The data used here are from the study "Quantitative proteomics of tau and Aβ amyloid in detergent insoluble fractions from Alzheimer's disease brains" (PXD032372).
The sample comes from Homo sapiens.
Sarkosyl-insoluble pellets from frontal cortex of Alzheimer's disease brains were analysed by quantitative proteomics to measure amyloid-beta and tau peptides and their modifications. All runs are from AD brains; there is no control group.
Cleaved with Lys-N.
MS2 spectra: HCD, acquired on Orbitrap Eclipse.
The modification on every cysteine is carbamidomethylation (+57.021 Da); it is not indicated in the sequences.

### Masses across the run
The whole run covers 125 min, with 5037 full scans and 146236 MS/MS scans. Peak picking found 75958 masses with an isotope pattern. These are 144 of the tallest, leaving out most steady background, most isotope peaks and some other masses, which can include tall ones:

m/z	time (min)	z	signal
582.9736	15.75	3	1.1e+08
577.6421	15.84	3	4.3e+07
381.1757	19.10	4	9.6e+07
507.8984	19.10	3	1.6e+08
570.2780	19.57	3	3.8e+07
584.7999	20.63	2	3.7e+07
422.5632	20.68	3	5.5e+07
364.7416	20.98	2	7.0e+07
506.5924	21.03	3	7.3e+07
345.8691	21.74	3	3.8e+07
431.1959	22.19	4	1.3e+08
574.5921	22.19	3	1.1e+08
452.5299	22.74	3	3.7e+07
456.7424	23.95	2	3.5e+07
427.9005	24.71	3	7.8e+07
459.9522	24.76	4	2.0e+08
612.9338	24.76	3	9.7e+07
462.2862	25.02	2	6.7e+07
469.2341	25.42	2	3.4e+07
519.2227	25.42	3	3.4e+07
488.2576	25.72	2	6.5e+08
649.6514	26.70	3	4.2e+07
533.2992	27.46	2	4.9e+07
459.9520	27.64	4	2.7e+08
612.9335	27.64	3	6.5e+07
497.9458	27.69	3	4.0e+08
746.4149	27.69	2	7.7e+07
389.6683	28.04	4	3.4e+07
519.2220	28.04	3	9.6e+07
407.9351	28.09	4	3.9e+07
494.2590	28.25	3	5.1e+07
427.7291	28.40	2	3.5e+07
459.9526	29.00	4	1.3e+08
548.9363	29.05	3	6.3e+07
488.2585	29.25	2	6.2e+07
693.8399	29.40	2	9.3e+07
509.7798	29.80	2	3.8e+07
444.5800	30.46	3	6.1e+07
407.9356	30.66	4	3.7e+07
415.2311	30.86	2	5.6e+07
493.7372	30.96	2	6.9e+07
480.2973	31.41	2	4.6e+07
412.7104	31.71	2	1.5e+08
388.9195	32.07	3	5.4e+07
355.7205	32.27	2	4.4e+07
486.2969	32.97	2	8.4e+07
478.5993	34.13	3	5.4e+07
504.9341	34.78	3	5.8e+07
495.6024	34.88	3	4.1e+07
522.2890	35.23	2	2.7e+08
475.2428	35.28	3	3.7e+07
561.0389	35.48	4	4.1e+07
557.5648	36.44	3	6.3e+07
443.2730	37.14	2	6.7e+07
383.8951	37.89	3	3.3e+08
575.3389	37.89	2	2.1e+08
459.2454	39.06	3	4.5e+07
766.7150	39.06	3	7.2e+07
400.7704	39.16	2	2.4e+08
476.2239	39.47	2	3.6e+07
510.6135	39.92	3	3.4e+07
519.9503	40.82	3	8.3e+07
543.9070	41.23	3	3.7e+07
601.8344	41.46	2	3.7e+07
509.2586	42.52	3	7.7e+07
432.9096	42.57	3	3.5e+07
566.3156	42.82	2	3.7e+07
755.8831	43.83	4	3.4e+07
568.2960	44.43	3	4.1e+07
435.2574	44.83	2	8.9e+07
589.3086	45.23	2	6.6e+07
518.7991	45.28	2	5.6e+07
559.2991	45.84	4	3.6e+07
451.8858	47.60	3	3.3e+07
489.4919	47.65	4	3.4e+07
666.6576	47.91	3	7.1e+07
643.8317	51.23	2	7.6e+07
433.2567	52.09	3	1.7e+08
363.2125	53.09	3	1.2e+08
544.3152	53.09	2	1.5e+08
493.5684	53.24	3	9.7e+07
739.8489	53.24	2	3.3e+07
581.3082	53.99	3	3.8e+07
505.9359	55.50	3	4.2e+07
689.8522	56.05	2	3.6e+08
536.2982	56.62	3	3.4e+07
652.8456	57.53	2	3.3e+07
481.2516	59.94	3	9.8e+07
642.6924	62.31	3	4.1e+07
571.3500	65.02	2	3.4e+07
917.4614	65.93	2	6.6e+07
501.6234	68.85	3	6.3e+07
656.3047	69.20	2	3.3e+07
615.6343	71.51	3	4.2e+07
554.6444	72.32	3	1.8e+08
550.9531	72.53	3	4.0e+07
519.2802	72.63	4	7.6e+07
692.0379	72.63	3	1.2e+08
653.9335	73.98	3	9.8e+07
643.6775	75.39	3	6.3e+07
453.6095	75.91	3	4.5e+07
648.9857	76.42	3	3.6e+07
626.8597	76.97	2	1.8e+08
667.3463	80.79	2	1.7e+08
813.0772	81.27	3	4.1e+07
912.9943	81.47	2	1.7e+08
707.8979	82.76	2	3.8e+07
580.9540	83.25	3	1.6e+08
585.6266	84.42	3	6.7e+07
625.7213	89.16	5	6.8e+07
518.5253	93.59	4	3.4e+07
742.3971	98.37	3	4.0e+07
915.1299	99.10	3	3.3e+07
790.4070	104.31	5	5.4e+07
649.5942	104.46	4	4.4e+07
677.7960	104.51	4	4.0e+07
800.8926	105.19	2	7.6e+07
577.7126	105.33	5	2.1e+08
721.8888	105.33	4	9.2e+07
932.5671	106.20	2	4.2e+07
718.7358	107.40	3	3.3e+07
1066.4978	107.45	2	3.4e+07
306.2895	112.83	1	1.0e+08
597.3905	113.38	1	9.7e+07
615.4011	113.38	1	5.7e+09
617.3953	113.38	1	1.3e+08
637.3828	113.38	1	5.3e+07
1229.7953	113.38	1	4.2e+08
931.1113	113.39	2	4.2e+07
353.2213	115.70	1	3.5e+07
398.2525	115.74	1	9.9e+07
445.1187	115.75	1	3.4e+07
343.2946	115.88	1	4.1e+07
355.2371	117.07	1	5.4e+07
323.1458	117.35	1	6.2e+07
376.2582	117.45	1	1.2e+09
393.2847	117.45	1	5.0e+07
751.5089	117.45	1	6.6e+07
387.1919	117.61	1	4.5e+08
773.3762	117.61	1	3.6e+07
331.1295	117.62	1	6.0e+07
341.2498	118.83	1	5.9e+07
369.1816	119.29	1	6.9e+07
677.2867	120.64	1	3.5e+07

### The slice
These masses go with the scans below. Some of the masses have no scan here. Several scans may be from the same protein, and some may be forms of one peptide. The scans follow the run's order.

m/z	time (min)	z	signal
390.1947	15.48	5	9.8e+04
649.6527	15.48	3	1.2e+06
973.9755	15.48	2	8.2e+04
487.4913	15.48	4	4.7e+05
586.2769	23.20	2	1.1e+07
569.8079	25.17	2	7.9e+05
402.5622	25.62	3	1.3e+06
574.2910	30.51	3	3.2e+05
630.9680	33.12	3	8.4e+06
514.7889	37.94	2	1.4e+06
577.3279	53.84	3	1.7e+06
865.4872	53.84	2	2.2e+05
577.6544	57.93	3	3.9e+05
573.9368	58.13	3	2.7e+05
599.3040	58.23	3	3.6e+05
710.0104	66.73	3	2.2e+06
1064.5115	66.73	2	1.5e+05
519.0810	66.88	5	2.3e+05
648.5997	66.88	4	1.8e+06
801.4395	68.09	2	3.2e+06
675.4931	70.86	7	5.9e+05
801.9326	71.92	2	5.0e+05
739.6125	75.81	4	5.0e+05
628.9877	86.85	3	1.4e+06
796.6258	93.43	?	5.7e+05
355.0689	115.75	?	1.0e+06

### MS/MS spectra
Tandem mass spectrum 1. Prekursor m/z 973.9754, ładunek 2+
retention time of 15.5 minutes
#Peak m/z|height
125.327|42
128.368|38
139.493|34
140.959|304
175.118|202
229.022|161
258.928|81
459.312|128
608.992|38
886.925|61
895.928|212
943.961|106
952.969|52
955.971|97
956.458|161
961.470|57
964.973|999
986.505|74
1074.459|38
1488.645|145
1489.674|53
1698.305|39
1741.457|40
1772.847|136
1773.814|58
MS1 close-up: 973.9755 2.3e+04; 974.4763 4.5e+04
Plausible peptides:
* KKAEEERDEEEDKRR, uncertain
Protein: Band 4.1-like protein 3 (EPB41L3, Q9Y2J2), if the peptide is right
Fragment annotation:
175.12: y1
459.31: y3
886.93: b14(2+)
961.47: y7
964.97: precursor-H2O(2+)
986.51: b8
1488.65: b12
1772.85: b14

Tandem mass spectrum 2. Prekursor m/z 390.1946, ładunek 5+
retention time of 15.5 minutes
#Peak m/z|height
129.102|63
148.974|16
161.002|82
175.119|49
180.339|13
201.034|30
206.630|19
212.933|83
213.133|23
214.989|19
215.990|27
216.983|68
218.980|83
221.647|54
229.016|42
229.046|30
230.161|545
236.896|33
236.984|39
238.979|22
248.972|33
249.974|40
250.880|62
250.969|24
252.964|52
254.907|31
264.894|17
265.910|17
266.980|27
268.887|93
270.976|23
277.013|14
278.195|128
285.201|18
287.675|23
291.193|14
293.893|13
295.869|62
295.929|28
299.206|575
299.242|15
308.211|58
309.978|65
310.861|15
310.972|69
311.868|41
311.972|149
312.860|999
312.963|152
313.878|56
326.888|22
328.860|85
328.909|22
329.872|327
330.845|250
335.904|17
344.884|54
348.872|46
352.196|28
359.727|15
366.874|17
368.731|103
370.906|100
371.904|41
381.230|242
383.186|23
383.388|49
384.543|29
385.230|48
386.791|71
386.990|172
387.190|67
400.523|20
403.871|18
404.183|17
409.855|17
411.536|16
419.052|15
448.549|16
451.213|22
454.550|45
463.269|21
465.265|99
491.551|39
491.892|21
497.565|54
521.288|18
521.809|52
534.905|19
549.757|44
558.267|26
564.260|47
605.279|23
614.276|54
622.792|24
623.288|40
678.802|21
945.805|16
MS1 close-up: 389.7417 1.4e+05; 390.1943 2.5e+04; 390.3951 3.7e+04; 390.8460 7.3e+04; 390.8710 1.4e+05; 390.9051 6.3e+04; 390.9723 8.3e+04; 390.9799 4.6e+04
Plausible peptides:
* KKAEEERDEEEDKRR, secure
Protein: Band 4.1-like protein 3 (EPB41L3, Q9Y2J2)
Fragment annotation:
129.10: b2(2+)
175.12: y1
221.65: y3-NH3(2+)
230.16: y3(2+)
287.68: y4(2+)
352.20: y5(2+)
386.79: precursor-NH3(5+)
411.54: y9(3+)
454.55: y10(3+)
497.57: y11(3+)
549.76: b9-NH3(2+)
558.27: b9(2+)
564.26: y13(3+)
614.28: b10-NH3(2+)
622.79: b10(2+)
678.80: b11-NH3(2+)

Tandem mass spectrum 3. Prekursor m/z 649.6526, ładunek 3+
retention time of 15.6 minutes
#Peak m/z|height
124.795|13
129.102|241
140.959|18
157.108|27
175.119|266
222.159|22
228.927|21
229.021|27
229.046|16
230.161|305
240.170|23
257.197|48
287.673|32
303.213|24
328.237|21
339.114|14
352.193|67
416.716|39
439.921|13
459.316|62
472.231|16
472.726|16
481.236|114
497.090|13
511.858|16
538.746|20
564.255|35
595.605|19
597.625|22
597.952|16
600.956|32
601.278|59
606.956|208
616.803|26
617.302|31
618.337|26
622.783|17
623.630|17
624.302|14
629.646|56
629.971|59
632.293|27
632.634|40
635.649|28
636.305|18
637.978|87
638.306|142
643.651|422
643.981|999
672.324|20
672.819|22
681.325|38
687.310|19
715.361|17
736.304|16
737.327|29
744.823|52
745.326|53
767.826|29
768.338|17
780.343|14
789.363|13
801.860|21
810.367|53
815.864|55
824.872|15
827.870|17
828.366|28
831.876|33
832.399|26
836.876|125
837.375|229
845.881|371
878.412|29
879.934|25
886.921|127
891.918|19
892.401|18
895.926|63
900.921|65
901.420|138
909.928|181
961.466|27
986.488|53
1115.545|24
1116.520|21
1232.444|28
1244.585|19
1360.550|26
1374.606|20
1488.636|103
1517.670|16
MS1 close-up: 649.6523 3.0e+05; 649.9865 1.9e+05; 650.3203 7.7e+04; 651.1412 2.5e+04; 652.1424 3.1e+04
Same neutral mass as scan 2, at another charge and at about the same time. Recurring here: that scan's b2(2+), b10(2+), y1, y3(2+), y4(2+), y5(2+) and y13(3+).
Plausible peptides:
* KKAEEERDEEEDKRR, secure
Protein: Band 4.1-like protein 3 (EPB41L3, Q9Y2J2)
Fragment annotation:
129.10: b2(2+)
157.11: y1-H2O
175.12: y1
230.16: y3(2+)
240.17: b2-NH3
257.20: b2
287.67: y4(2+)
328.24: b3
352.19: y5(2+)
416.72: y6(2+)
459.32: y3
472.23: y7-H2O(2+)
472.73: y7-NH3(2+)
481.24: y7(2+)
538.75: y8(2+)
564.26: y13(3+)
606.96: y14(3+)
616.80: y9(2+)
617.30: y9(2+) M+1
622.78: b10(2+)
643.65: precursor-H2O(3+)
643.98: precursor-NH3(3+)
672.32: y10-H2O(2+)
672.82: y10-NH3(2+)
681.33: y10(2+)
687.31: b11(2+)
715.36: b6
736.30: b12-NH3(2+)
737.33: y11-NH3(2+)
744.82: b12(2+)
745.33: b12(2+) M+1
801.86: y12-NH3(2+)
810.37: y12(2+)
836.88: y13-H2O(2+)
837.38: y13-NH3(2+)
845.88: y13(2+)
878.41: b14-NH3(2+)
886.92: b14(2+)
900.92: y14-H2O(2+)
901.42: y14-NH3(2+)
909.93: y14(2+)
961.47: y7
986.49: b8
1115.55: b9
1244.59: b10
1488.64: b12

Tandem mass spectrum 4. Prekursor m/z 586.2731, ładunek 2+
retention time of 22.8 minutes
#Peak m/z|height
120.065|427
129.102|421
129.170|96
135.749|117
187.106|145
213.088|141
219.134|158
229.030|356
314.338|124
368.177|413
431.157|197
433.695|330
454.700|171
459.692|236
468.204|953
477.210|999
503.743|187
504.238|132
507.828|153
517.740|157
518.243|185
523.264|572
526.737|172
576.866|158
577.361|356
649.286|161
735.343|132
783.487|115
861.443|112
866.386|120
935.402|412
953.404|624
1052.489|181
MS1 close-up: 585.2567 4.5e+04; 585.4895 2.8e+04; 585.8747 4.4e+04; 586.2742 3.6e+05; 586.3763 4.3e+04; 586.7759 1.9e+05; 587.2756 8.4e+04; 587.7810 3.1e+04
Plausible peptides:
* KEQHPDMSVT, secure
Protein: Band 4.1-like protein 3 (EPB41L3, Q9Y2J2) (or a close relative)
Fragment annotation:
120.07: y1
187.11: internal SV
213.09: internal PD
219.13: y2
368.18: b6(2+)
431.16: internal PDMS
433.70: b7(2+)
468.20: b8-H2O(2+)
477.21: b8(2+)
517.74: b9-H2O(2+)
518.24: b9-H2O(2+) M+1
523.26: b4
526.74: b9(2+)
649.29: y6
735.34: b6
866.39: b7
935.40: b8-H2O
953.40: b8
1052.49: b9

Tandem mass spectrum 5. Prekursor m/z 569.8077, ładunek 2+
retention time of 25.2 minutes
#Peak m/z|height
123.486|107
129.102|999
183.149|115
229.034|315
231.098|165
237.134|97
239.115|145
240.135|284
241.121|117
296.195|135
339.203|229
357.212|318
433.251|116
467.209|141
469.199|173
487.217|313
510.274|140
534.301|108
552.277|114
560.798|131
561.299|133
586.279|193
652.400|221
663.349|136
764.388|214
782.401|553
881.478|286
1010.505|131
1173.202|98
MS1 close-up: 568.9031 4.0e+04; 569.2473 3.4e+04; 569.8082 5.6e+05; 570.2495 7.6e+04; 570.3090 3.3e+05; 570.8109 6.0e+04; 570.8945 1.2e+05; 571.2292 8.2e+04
Plausible peptides:
* KEVPVVHTET, secure
Protein: Band 4.1-like protein 3 (EPB41L3, Q9Y2J2)
Fragment annotation:
231.10: y2-H2O
237.13: internal VH
239.12: internal HT
240.14: b2-H2O
241.12: b2-NH3
296.20: internal VPV
339.20: b3-H2O
357.21: b3
433.25: internal PVVH
469.20: y4-H2O
487.22: y4
510.27: b9(2+)
534.30: internal PVVHT
560.80: precursor-H2O(2+)
561.30: precursor-NH3(2+)
586.28: y5
652.40: b6
764.39: y7-H2O
782.40: y7
881.48: y8
1010.51: y9

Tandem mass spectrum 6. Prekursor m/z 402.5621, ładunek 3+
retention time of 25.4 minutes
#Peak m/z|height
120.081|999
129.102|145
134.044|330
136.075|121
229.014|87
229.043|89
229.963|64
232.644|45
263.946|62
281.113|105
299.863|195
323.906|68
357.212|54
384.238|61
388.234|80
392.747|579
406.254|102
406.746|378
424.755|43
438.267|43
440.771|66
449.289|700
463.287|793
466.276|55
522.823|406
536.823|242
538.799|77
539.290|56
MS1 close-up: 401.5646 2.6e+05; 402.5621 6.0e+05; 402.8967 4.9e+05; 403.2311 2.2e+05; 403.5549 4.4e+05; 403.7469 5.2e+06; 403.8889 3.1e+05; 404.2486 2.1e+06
Plausible peptides:
* KRSRGQVLFD, secure
Protein: Band 4.1-like protein 3 (EPB41L3, Q9Y2J2)
Fragment annotation:
120.08: immonium F
134.04: y1
281.11: y2
357.21: b6(2+)
406.75: b7(2+)
463.29: b8(2+)
536.82: b9(2+)
539.29: y9(2+)

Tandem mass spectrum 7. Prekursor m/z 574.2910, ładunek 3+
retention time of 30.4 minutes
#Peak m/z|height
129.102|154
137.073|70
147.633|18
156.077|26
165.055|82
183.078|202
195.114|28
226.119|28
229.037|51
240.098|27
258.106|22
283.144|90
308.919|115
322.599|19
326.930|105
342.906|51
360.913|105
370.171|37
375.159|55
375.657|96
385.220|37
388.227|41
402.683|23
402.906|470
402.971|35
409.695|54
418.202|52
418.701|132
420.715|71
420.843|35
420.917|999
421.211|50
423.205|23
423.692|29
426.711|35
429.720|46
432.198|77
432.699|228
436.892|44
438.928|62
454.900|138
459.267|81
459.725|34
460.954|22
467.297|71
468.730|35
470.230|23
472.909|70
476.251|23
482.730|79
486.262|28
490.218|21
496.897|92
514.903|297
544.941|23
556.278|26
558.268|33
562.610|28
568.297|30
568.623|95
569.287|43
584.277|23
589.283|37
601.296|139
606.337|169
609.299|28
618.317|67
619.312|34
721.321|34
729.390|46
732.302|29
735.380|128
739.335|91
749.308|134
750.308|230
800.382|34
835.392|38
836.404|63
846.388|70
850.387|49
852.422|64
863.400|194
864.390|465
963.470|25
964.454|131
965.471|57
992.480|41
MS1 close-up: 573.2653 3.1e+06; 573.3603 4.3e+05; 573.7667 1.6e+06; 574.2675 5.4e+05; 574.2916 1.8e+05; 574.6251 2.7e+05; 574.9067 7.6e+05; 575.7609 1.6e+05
Plausible peptides:
* REVTDKEQEFAARAA, secure
Protein: Band 4.1-like protein 3 (EPB41L3, Q9Y2J2)
Fragment annotation:
385.22: b3
388.23: y4
420.72: b7-H2O(2+)
421.21: b7-NH3(2+)
429.72: b7(2+)
459.27: y5
486.26: b4
558.27: b9(2+)
568.62: precursor-NH3(3+)
601.30: b5
606.34: y6
609.30: y11-H2O(2+)
729.39: b6
735.38: y7
992.48: y9

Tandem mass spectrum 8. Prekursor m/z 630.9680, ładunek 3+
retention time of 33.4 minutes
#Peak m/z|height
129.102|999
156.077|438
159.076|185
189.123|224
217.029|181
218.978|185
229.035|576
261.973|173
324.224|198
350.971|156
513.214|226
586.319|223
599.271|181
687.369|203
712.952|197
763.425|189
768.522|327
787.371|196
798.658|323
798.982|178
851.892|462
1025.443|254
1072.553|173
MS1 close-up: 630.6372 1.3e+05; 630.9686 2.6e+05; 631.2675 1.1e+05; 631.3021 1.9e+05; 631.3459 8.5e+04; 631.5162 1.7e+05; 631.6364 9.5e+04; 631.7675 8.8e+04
Plausible peptides:
* KEGSALTEGAKEEGGEEVA, probable
Protein: Band 4.1-like protein 3 (EPB41L3, Q9Y2J2)
Fragment annotation:
189.12: y2
586.32: b6
687.37: b7
787.37: b16(2+)
851.89: b17(2+)
1072.55: b11

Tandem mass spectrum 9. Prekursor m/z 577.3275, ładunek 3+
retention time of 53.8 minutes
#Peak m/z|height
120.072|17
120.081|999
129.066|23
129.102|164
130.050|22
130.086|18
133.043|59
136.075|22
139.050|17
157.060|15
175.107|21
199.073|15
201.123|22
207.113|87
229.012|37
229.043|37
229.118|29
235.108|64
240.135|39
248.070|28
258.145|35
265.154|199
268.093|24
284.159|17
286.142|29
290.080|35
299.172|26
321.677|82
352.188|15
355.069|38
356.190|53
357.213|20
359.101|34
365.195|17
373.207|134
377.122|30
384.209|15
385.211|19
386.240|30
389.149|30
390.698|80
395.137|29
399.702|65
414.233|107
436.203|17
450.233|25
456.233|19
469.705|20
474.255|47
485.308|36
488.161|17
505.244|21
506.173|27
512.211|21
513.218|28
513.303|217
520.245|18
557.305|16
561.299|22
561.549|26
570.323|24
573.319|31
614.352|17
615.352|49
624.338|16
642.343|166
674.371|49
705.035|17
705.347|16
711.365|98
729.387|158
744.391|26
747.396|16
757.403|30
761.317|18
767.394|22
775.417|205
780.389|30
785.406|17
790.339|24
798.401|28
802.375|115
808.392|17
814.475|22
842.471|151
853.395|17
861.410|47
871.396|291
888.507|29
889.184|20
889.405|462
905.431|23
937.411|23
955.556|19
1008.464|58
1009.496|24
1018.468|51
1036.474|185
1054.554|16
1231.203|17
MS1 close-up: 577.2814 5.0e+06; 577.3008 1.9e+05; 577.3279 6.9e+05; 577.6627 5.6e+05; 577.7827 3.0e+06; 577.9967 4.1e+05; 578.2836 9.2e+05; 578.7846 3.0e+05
Plausible peptides:
* KGISQTNLITTVTPEK, secure
Protein: Band 4.1-like protein 3 (EPB41L3, Q9Y2J2)
Fragment annotation:
129.10: y1-H2O
130.09: y1-NH3
229.12: y4-NH3(2+)
258.15: y2-H2O
299.17: b6-H2O(2+)
356.19: b7-H2O(2+)
365.20: b7(2+)
373.21: y3
386.24: b4
474.26: y4
570.32: b11-H2O(2+)
573.32: y5
674.37: y6
729.39: b7
757.40: y7-H2O
775.42: y7
814.48: a8
842.47: b8
888.51: y8
955.56: b9

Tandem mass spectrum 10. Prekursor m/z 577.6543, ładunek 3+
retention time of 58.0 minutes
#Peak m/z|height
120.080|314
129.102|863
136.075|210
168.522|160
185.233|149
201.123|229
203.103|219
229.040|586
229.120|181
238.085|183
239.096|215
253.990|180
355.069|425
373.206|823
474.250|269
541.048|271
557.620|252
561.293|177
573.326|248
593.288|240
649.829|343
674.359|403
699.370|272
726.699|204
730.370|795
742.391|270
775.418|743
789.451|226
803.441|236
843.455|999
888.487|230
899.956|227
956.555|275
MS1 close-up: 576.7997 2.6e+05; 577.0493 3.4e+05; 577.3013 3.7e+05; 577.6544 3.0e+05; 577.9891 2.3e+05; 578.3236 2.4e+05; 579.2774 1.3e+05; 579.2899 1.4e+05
Compared with scan 9, this peptide measures about 0.98 Da heavier. Shared peaks include scan 9's y3, y4, y5, y6, y7 and y8. Shifted by that mass: that scan's b7 to 730.37, b8 to 843.46, b9 to 956.56.
Plausible peptides:
* KGISQTN(deam)LITTVTPEK, favoured
* KGISQ(deam)TNLITTVTPEK, outside chance
Protein: Band 4.1-like protein 3 (EPB41L3, Q9Y2J2)
Fragment annotation under the best match:
129.10: y1-H2O
201.12: internal IS
203.10: internal TT
229.12: y4-NH3(2+)
373.21: y3
474.25: y4
573.33: y5
674.36: y6
730.37: b7
775.42: y7
843.46: b8
888.49: y8
956.56: b9

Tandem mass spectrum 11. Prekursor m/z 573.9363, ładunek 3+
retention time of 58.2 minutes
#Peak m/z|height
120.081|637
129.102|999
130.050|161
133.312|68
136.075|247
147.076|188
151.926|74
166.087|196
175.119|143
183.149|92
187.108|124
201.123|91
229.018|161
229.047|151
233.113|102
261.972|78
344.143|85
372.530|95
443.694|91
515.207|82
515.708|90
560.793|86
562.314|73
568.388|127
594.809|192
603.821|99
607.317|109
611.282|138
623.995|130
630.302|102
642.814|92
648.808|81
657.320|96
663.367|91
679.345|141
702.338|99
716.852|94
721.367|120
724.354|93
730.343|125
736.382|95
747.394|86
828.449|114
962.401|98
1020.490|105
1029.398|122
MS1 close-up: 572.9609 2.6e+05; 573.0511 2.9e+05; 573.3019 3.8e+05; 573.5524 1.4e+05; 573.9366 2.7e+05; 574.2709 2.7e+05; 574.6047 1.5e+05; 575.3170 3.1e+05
Plausible peptides:
* KDYFGLTYRDAENQ, probable
Protein: Band 4.1-like protein 3 (EPB41L3, Q9Y2J2)
Fragment annotation:
120.08: immonium F
130.05: y1-NH3
136.08: immonium Y
147.08: y1
611.28: b5
630.30: b10(2+)
648.81: y11-NH3(2+)
657.32: y11(2+)
724.35: b6
730.34: b12(2+)

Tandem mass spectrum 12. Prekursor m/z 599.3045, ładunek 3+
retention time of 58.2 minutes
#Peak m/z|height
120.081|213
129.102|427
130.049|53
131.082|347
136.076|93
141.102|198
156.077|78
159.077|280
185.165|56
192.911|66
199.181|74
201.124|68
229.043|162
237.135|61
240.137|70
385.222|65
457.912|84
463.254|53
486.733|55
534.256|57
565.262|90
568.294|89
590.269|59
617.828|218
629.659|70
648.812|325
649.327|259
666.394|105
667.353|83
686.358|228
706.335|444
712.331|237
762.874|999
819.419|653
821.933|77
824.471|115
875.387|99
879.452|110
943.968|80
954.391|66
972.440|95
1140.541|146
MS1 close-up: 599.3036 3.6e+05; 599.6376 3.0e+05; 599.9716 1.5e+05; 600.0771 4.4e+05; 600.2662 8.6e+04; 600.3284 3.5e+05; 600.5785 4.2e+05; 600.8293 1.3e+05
Plausible peptides:
* SALIDRPAPYFERSSS, secure
Protein: Band 4.1-like protein 3 (EPB41L3, Q9Y2J2)
Fragment annotation:
120.08: immonium F
131.08: a2
136.08: immonium Y
159.08: b2
385.22: internal IDR
486.73: y8(2+)
565.26: y5
648.81: y11(2+)
706.34: y12(2+)
712.33: y6
762.87: y13(2+)
819.42: y14(2+)
824.47: b8
875.39: y7
972.44: y8
1140.54: y10

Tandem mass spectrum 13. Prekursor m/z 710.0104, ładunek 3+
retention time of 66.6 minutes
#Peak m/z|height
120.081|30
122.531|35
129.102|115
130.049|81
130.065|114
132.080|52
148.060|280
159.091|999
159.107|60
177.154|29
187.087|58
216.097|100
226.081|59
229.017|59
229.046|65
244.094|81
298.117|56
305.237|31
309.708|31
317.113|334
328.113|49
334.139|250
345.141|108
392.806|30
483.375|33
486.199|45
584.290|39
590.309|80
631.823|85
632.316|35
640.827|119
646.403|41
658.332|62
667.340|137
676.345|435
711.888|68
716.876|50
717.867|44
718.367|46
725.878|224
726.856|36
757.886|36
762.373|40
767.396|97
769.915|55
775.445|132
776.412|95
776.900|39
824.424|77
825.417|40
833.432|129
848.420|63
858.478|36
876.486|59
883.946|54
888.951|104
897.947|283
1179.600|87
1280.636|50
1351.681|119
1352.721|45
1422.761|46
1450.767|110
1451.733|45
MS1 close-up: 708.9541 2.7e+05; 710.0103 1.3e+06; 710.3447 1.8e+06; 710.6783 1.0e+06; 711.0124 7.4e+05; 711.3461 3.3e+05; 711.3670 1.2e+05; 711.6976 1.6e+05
Plausible peptides:
* KRTFLETSTDTAVTNEWE, secure
Protein: Band 4.1-like protein 3 (EPB41L3, Q9Y2J2)
Fragment annotation:
120.08: immonium F
130.05: y1-H2O
148.06: y1
159.09: immonium W
216.10: internal TN
226.08: internal NE-H2O
244.09: internal NE
334.14: y2
345.14: internal TNE
590.31: b10(2+)
631.82: b11-H2O(2+)
632.32: b11-NH3(2+)
640.83: b11(2+)
646.40: b5
667.34: b12-H2O(2+)
676.35: b12(2+)
716.88: b13-H2O(2+)
725.88: b13(2+)
767.40: b14-H2O(2+)
775.45: b6
776.41: b14(2+)
824.42: b15-H2O(2+)
833.43: b15(2+)
858.48: b7-H2O
876.49: b7
897.95: b16(2+)
1179.60: b10
1280.64: b11
1351.68: b12
1422.76: a13
1450.77: b13

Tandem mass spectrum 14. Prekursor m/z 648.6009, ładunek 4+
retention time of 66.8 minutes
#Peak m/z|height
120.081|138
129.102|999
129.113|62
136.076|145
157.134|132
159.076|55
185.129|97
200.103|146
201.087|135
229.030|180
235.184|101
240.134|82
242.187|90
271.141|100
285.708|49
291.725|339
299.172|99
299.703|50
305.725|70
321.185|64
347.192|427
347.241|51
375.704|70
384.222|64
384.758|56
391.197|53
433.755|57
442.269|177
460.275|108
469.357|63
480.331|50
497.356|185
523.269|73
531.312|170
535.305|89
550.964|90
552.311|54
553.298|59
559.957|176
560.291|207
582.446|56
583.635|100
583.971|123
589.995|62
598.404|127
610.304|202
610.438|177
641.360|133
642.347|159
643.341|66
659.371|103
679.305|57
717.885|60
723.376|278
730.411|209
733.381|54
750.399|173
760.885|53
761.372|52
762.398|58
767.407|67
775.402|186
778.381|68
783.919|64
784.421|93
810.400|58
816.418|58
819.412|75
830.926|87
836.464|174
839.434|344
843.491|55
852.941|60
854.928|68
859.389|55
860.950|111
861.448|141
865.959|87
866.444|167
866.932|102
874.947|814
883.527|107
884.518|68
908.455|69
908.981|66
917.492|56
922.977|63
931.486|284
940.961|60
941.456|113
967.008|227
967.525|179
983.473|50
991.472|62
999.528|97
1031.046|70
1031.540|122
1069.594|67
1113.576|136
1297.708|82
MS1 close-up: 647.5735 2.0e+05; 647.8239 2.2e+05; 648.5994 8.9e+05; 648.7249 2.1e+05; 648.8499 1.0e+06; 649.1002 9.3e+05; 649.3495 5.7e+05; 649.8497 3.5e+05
Plausible peptides:
* KRIVITGDADIDHDQALAQAIKEA, secure
Protein: Band 4.1-like protein 3 (EPB41L3, Q9Y2J2)
Fragment annotation:
129.11: immonium R
157.13: internal AL-CO
159.08: internal TG
185.13: internal AL
200.10: internal QA
201.09: y2-H2O
242.19: internal IK
271.14: internal AQA
305.73: b5(2+)
321.19: y6-H2O(2+)
347.19: y3
347.24: b6-H2O(2+)
384.22: internal QALA
384.76: b7(2+)
433.76: b8-NH3(2+)
442.27: b8(2+)
460.28: y4
469.36: a4
480.33: b4-NH3
497.36: b4
531.31: y5
535.31: b10(2+)
559.96: b15(3+)
560.29: b15(3+) M+1
582.45: a5
583.64: b16(3+)
583.97: b16(3+) M+1
610.44: b5
641.36: y6-H2O
642.35: y6-NH3
659.37: y6
717.89: b13(2+)
730.41: y7
775.40: b14(2+)
810.40: y15-H2O(2+)
819.41: y15(2+)
830.93: b15-NH3(2+)
839.43: b15(2+)
843.49: y8
854.93: y16(2+)
866.44: b16-NH3(2+)
874.95: b16(2+)
883.53: b8
922.98: b17-NH3(2+)
931.49: b17(2+)
940.96: y18(2+)
941.46: y18(2+) M+1
967.01: b18(2+)
991.47: y19(2+)
1031.05: b19(2+)
1031.54: b19(2+) M+1
1069.59: b10
1297.71: b12

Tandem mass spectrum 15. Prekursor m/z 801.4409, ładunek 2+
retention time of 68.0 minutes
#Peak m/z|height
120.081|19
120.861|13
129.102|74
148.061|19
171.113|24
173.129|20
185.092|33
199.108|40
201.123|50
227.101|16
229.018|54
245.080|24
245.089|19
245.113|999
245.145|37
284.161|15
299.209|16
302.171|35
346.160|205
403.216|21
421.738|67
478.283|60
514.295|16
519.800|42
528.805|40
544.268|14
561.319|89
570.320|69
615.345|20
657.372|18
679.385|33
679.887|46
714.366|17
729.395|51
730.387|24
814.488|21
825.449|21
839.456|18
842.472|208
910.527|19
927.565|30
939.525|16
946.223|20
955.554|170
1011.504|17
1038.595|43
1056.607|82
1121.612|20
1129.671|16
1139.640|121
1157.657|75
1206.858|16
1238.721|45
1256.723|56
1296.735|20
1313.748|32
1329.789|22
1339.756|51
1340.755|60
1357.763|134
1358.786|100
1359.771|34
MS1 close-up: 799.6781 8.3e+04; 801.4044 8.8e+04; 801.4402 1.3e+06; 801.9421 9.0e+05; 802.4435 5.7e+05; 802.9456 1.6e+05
Compared with scan 9, the neutral mass is about 128.09 Da lighter. Shared peaks include scan 9's b7, b8 and b9. Moved by the same mass: scan 9's y3 to 245.11 (y2 here), y4 to 346.16 (y3 here).
Plausible peptides:
* KGISQTNLITTVTPE, secure
Protein: Band 4.1-like protein 3 (EPB41L3, Q9Y2J2)
Fragment annotation:
148.06: y1
171.11: internal GI
173.13: internal IS-CO
199.11: internal TP
201.12: internal IS
227.10: y2-H2O
245.11: y2
284.16: internal TTV-H2O
299.21: b3
302.17: internal TTV
346.16: y3
403.22: internal TTVT
421.74: b8(2+)
478.28: b9(2+)
514.30: b5
519.80: b10-H2O(2+)
528.81: b10(2+)
570.32: b11-H2O(2+)
615.35: b6
679.39: b13(2+)
679.89: b13(2+) M+1
729.40: b7
825.45: b8-NH3
842.47: b8
927.57: a9
955.55: b9
1038.60: b10-H2O
1056.61: b10
1139.64: b11-H2O
1157.66: b11
1238.72: b12-H2O
1256.72: b12
1339.76: b13-H2O
1340.76: b13-NH3
1357.76: b13

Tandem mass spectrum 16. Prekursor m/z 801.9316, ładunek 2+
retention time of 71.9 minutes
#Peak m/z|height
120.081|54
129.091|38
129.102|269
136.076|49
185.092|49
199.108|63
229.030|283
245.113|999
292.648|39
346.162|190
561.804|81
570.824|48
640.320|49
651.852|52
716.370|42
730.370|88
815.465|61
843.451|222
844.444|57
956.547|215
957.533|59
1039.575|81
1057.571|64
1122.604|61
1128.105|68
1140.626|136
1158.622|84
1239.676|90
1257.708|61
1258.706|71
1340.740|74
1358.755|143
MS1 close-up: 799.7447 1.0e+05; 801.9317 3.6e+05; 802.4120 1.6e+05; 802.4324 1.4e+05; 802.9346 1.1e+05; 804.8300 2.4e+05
Compared with scan 15, this peptide measures about 0.98 Da heavier. The peaks in common include scan 15's y2 and y3. Moved by the same mass: that scan's b7 to 730.37, b8 to 843.45, b9 to 956.55, b10 to 1057.57, b11 to 1158.62.
Plausible peptides:
* KGISQTN(deam)LITTVTPE, favoured
* KGISQ(deam)TNLITTVTPE, outside chance
Protein: Band 4.1-like protein 3 (EPB41L3, Q9Y2J2)
Fragment annotation under the best match:
199.11: internal TP
245.11: y2
346.16: y3
570.82: b11-H2O(2+)
730.37: b7
815.47: a8
843.45: b8
956.55: b9
1039.58: b10-H2O
1057.57: b10
1140.63: b11-H2O
1158.62: b11
1239.68: b12-H2O
1257.71: b12
1258.71: b12 M+1
1340.74: b13-H2O
1358.76: b13

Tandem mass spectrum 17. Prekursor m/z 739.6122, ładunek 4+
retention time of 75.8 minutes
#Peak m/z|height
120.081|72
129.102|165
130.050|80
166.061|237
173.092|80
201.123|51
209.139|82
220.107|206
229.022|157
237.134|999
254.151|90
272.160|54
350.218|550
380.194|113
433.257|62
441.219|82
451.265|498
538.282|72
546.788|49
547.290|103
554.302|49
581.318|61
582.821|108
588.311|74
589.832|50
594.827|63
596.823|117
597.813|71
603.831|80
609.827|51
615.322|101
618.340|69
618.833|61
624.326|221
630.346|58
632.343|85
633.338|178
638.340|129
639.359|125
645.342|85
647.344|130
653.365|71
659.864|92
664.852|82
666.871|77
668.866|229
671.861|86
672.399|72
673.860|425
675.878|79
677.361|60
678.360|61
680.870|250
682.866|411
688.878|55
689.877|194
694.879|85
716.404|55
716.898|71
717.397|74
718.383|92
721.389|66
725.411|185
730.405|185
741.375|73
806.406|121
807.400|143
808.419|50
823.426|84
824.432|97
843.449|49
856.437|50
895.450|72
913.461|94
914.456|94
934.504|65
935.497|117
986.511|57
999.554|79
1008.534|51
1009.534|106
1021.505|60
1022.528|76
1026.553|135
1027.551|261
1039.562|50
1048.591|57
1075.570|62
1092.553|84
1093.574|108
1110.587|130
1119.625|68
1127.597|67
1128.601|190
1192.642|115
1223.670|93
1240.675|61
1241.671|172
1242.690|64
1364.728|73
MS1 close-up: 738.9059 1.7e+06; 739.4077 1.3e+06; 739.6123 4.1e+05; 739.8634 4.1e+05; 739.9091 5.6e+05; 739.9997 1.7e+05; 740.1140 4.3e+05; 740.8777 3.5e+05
Plausible peptides:
* KVCEHLNLLEKDYFGLTYRDAENQ, uncertain
Protein: Band 4.1-like protein 3 (EPB41L3, Q9Y2J2), if the peptide is right
Fragment annotation:
120.08: immonium F
130.05: y1-NH3
441.22: b7(2+)
554.30: b9(2+)
609.83: b10-H2O(2+)
618.83: b10(2+)
673.86: b11-H2O(2+)
682.87: b11(2+)
895.45: b14(2+)
1022.53: b17-NH3(2+)
1364.73: b11

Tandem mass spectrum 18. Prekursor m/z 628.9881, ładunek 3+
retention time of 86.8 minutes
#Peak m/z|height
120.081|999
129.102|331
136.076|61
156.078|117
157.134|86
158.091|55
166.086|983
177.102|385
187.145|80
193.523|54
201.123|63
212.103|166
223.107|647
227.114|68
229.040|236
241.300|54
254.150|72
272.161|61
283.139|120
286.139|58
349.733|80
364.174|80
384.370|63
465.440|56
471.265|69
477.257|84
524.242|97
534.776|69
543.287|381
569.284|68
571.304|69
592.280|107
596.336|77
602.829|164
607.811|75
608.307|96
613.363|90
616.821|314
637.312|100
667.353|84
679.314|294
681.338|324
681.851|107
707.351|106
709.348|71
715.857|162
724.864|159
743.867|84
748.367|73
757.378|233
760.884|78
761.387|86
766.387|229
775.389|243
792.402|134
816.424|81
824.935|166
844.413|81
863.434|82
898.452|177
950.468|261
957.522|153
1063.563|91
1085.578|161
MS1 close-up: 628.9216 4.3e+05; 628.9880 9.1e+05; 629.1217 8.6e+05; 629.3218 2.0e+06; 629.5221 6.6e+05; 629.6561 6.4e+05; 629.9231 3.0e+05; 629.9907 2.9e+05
Plausible peptides:
* KIRPGEFEQFESTIGF, secure
Protein: Band 4.1-like protein 3 (EPB41L3, Q9Y2J2)
Fragment annotation:
120.08: immonium F
166.09: y1
223.11: y2
254.15: internal TIG-H2O
272.16: internal TIG
534.78: b9-NH3(2+)
543.29: b9(2+)
607.81: b10-H2O(2+)
608.31: b10-NH3(2+)
616.82: b10(2+)
681.34: b11(2+)
715.86: b12-H2O(2+)
724.86: b12(2+)
766.39: b13-H2O(2+)
775.39: b13(2+)
957.52: b8
1085.58: b9
Apparently also in the isolation window: KKVADALTNAVAHVDDM(ox)PNALSALSDLHAH (5+), giving y1 156.08, y2 227.11, y3 364.17, y4 477.26, y5 592.28, b6 613.36, y6 679.31, y7 792.40, y8 863.43, y9 950.47

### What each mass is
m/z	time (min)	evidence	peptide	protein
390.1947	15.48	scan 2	KKAEEERDEEEDKRR	EPB41L3
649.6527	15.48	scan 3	KKAEEERDEEEDKRR	EPB41L3
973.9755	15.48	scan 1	KKAEEERDEEEDKRR (uncertain)	EPB41L3, if the peptide is right
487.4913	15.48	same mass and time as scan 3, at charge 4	KKAEEERDEEEDKRR	EPB41L3
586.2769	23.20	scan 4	KEQHPDMSVT	EPB41L3 (or a close relative)
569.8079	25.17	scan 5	KEVPVVHTET	EPB41L3
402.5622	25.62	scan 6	KRSRGQVLFD	EPB41L3
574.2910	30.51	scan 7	REVTDKEQEFAARAA	EPB41L3
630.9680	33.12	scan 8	KEGSALTEGAKEEGGEEVA	EPB41L3
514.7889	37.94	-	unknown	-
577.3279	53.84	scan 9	KGISQTNLITTVTPEK	EPB41L3
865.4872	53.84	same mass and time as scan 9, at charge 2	KGISQTNLITTVTPEK	EPB41L3
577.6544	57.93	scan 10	KGISQTN(deam)LITTVTPEK (site uncertain)	EPB41L3
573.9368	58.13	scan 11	KDYFGLTYRDAENQ	EPB41L3
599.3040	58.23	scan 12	SALIDRPAPYFERSSS	EPB41L3
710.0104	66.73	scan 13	KRTFLETSTDTAVTNEWE	EPB41L3
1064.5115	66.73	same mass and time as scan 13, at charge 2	KRTFLETSTDTAVTNEWE	EPB41L3
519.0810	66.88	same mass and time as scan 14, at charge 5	KRIVITGDADIDHDQALAQAIKEA	EPB41L3
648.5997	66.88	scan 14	KRIVITGDADIDHDQALAQAIKEA	EPB41L3
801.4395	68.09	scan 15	KGISQTNLITTVTPE	EPB41L3
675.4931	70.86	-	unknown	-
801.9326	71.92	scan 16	KGISQTN(deam)LITTVTPE (site uncertain)	EPB41L3
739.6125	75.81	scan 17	KVCEHLNLLEKDYFGLTYRDAENQ (uncertain)	EPB41L3, if the peptide is right
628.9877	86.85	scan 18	KIRPGEFEQFESTIGF	EPB41L3
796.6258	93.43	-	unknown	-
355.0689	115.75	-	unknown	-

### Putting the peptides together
- Scans 2, 3, 4, 5, 6, 7, 8, 9, 10, 11, 12, 13, 14, 15, 16 and 18: 13 peptides of Band 4.1-like protein 3 (EPB41L3, Q9Y2J2). These scans cover residues 60-74, 128-137, 148-161, 350-365, 420-435, 457-486, 739-756, 892-910, 973-982 and 1037-1070 of its 1087 residues. 1 of the peptides could also come from a close relative. Scans 1 and 17 may belong here too.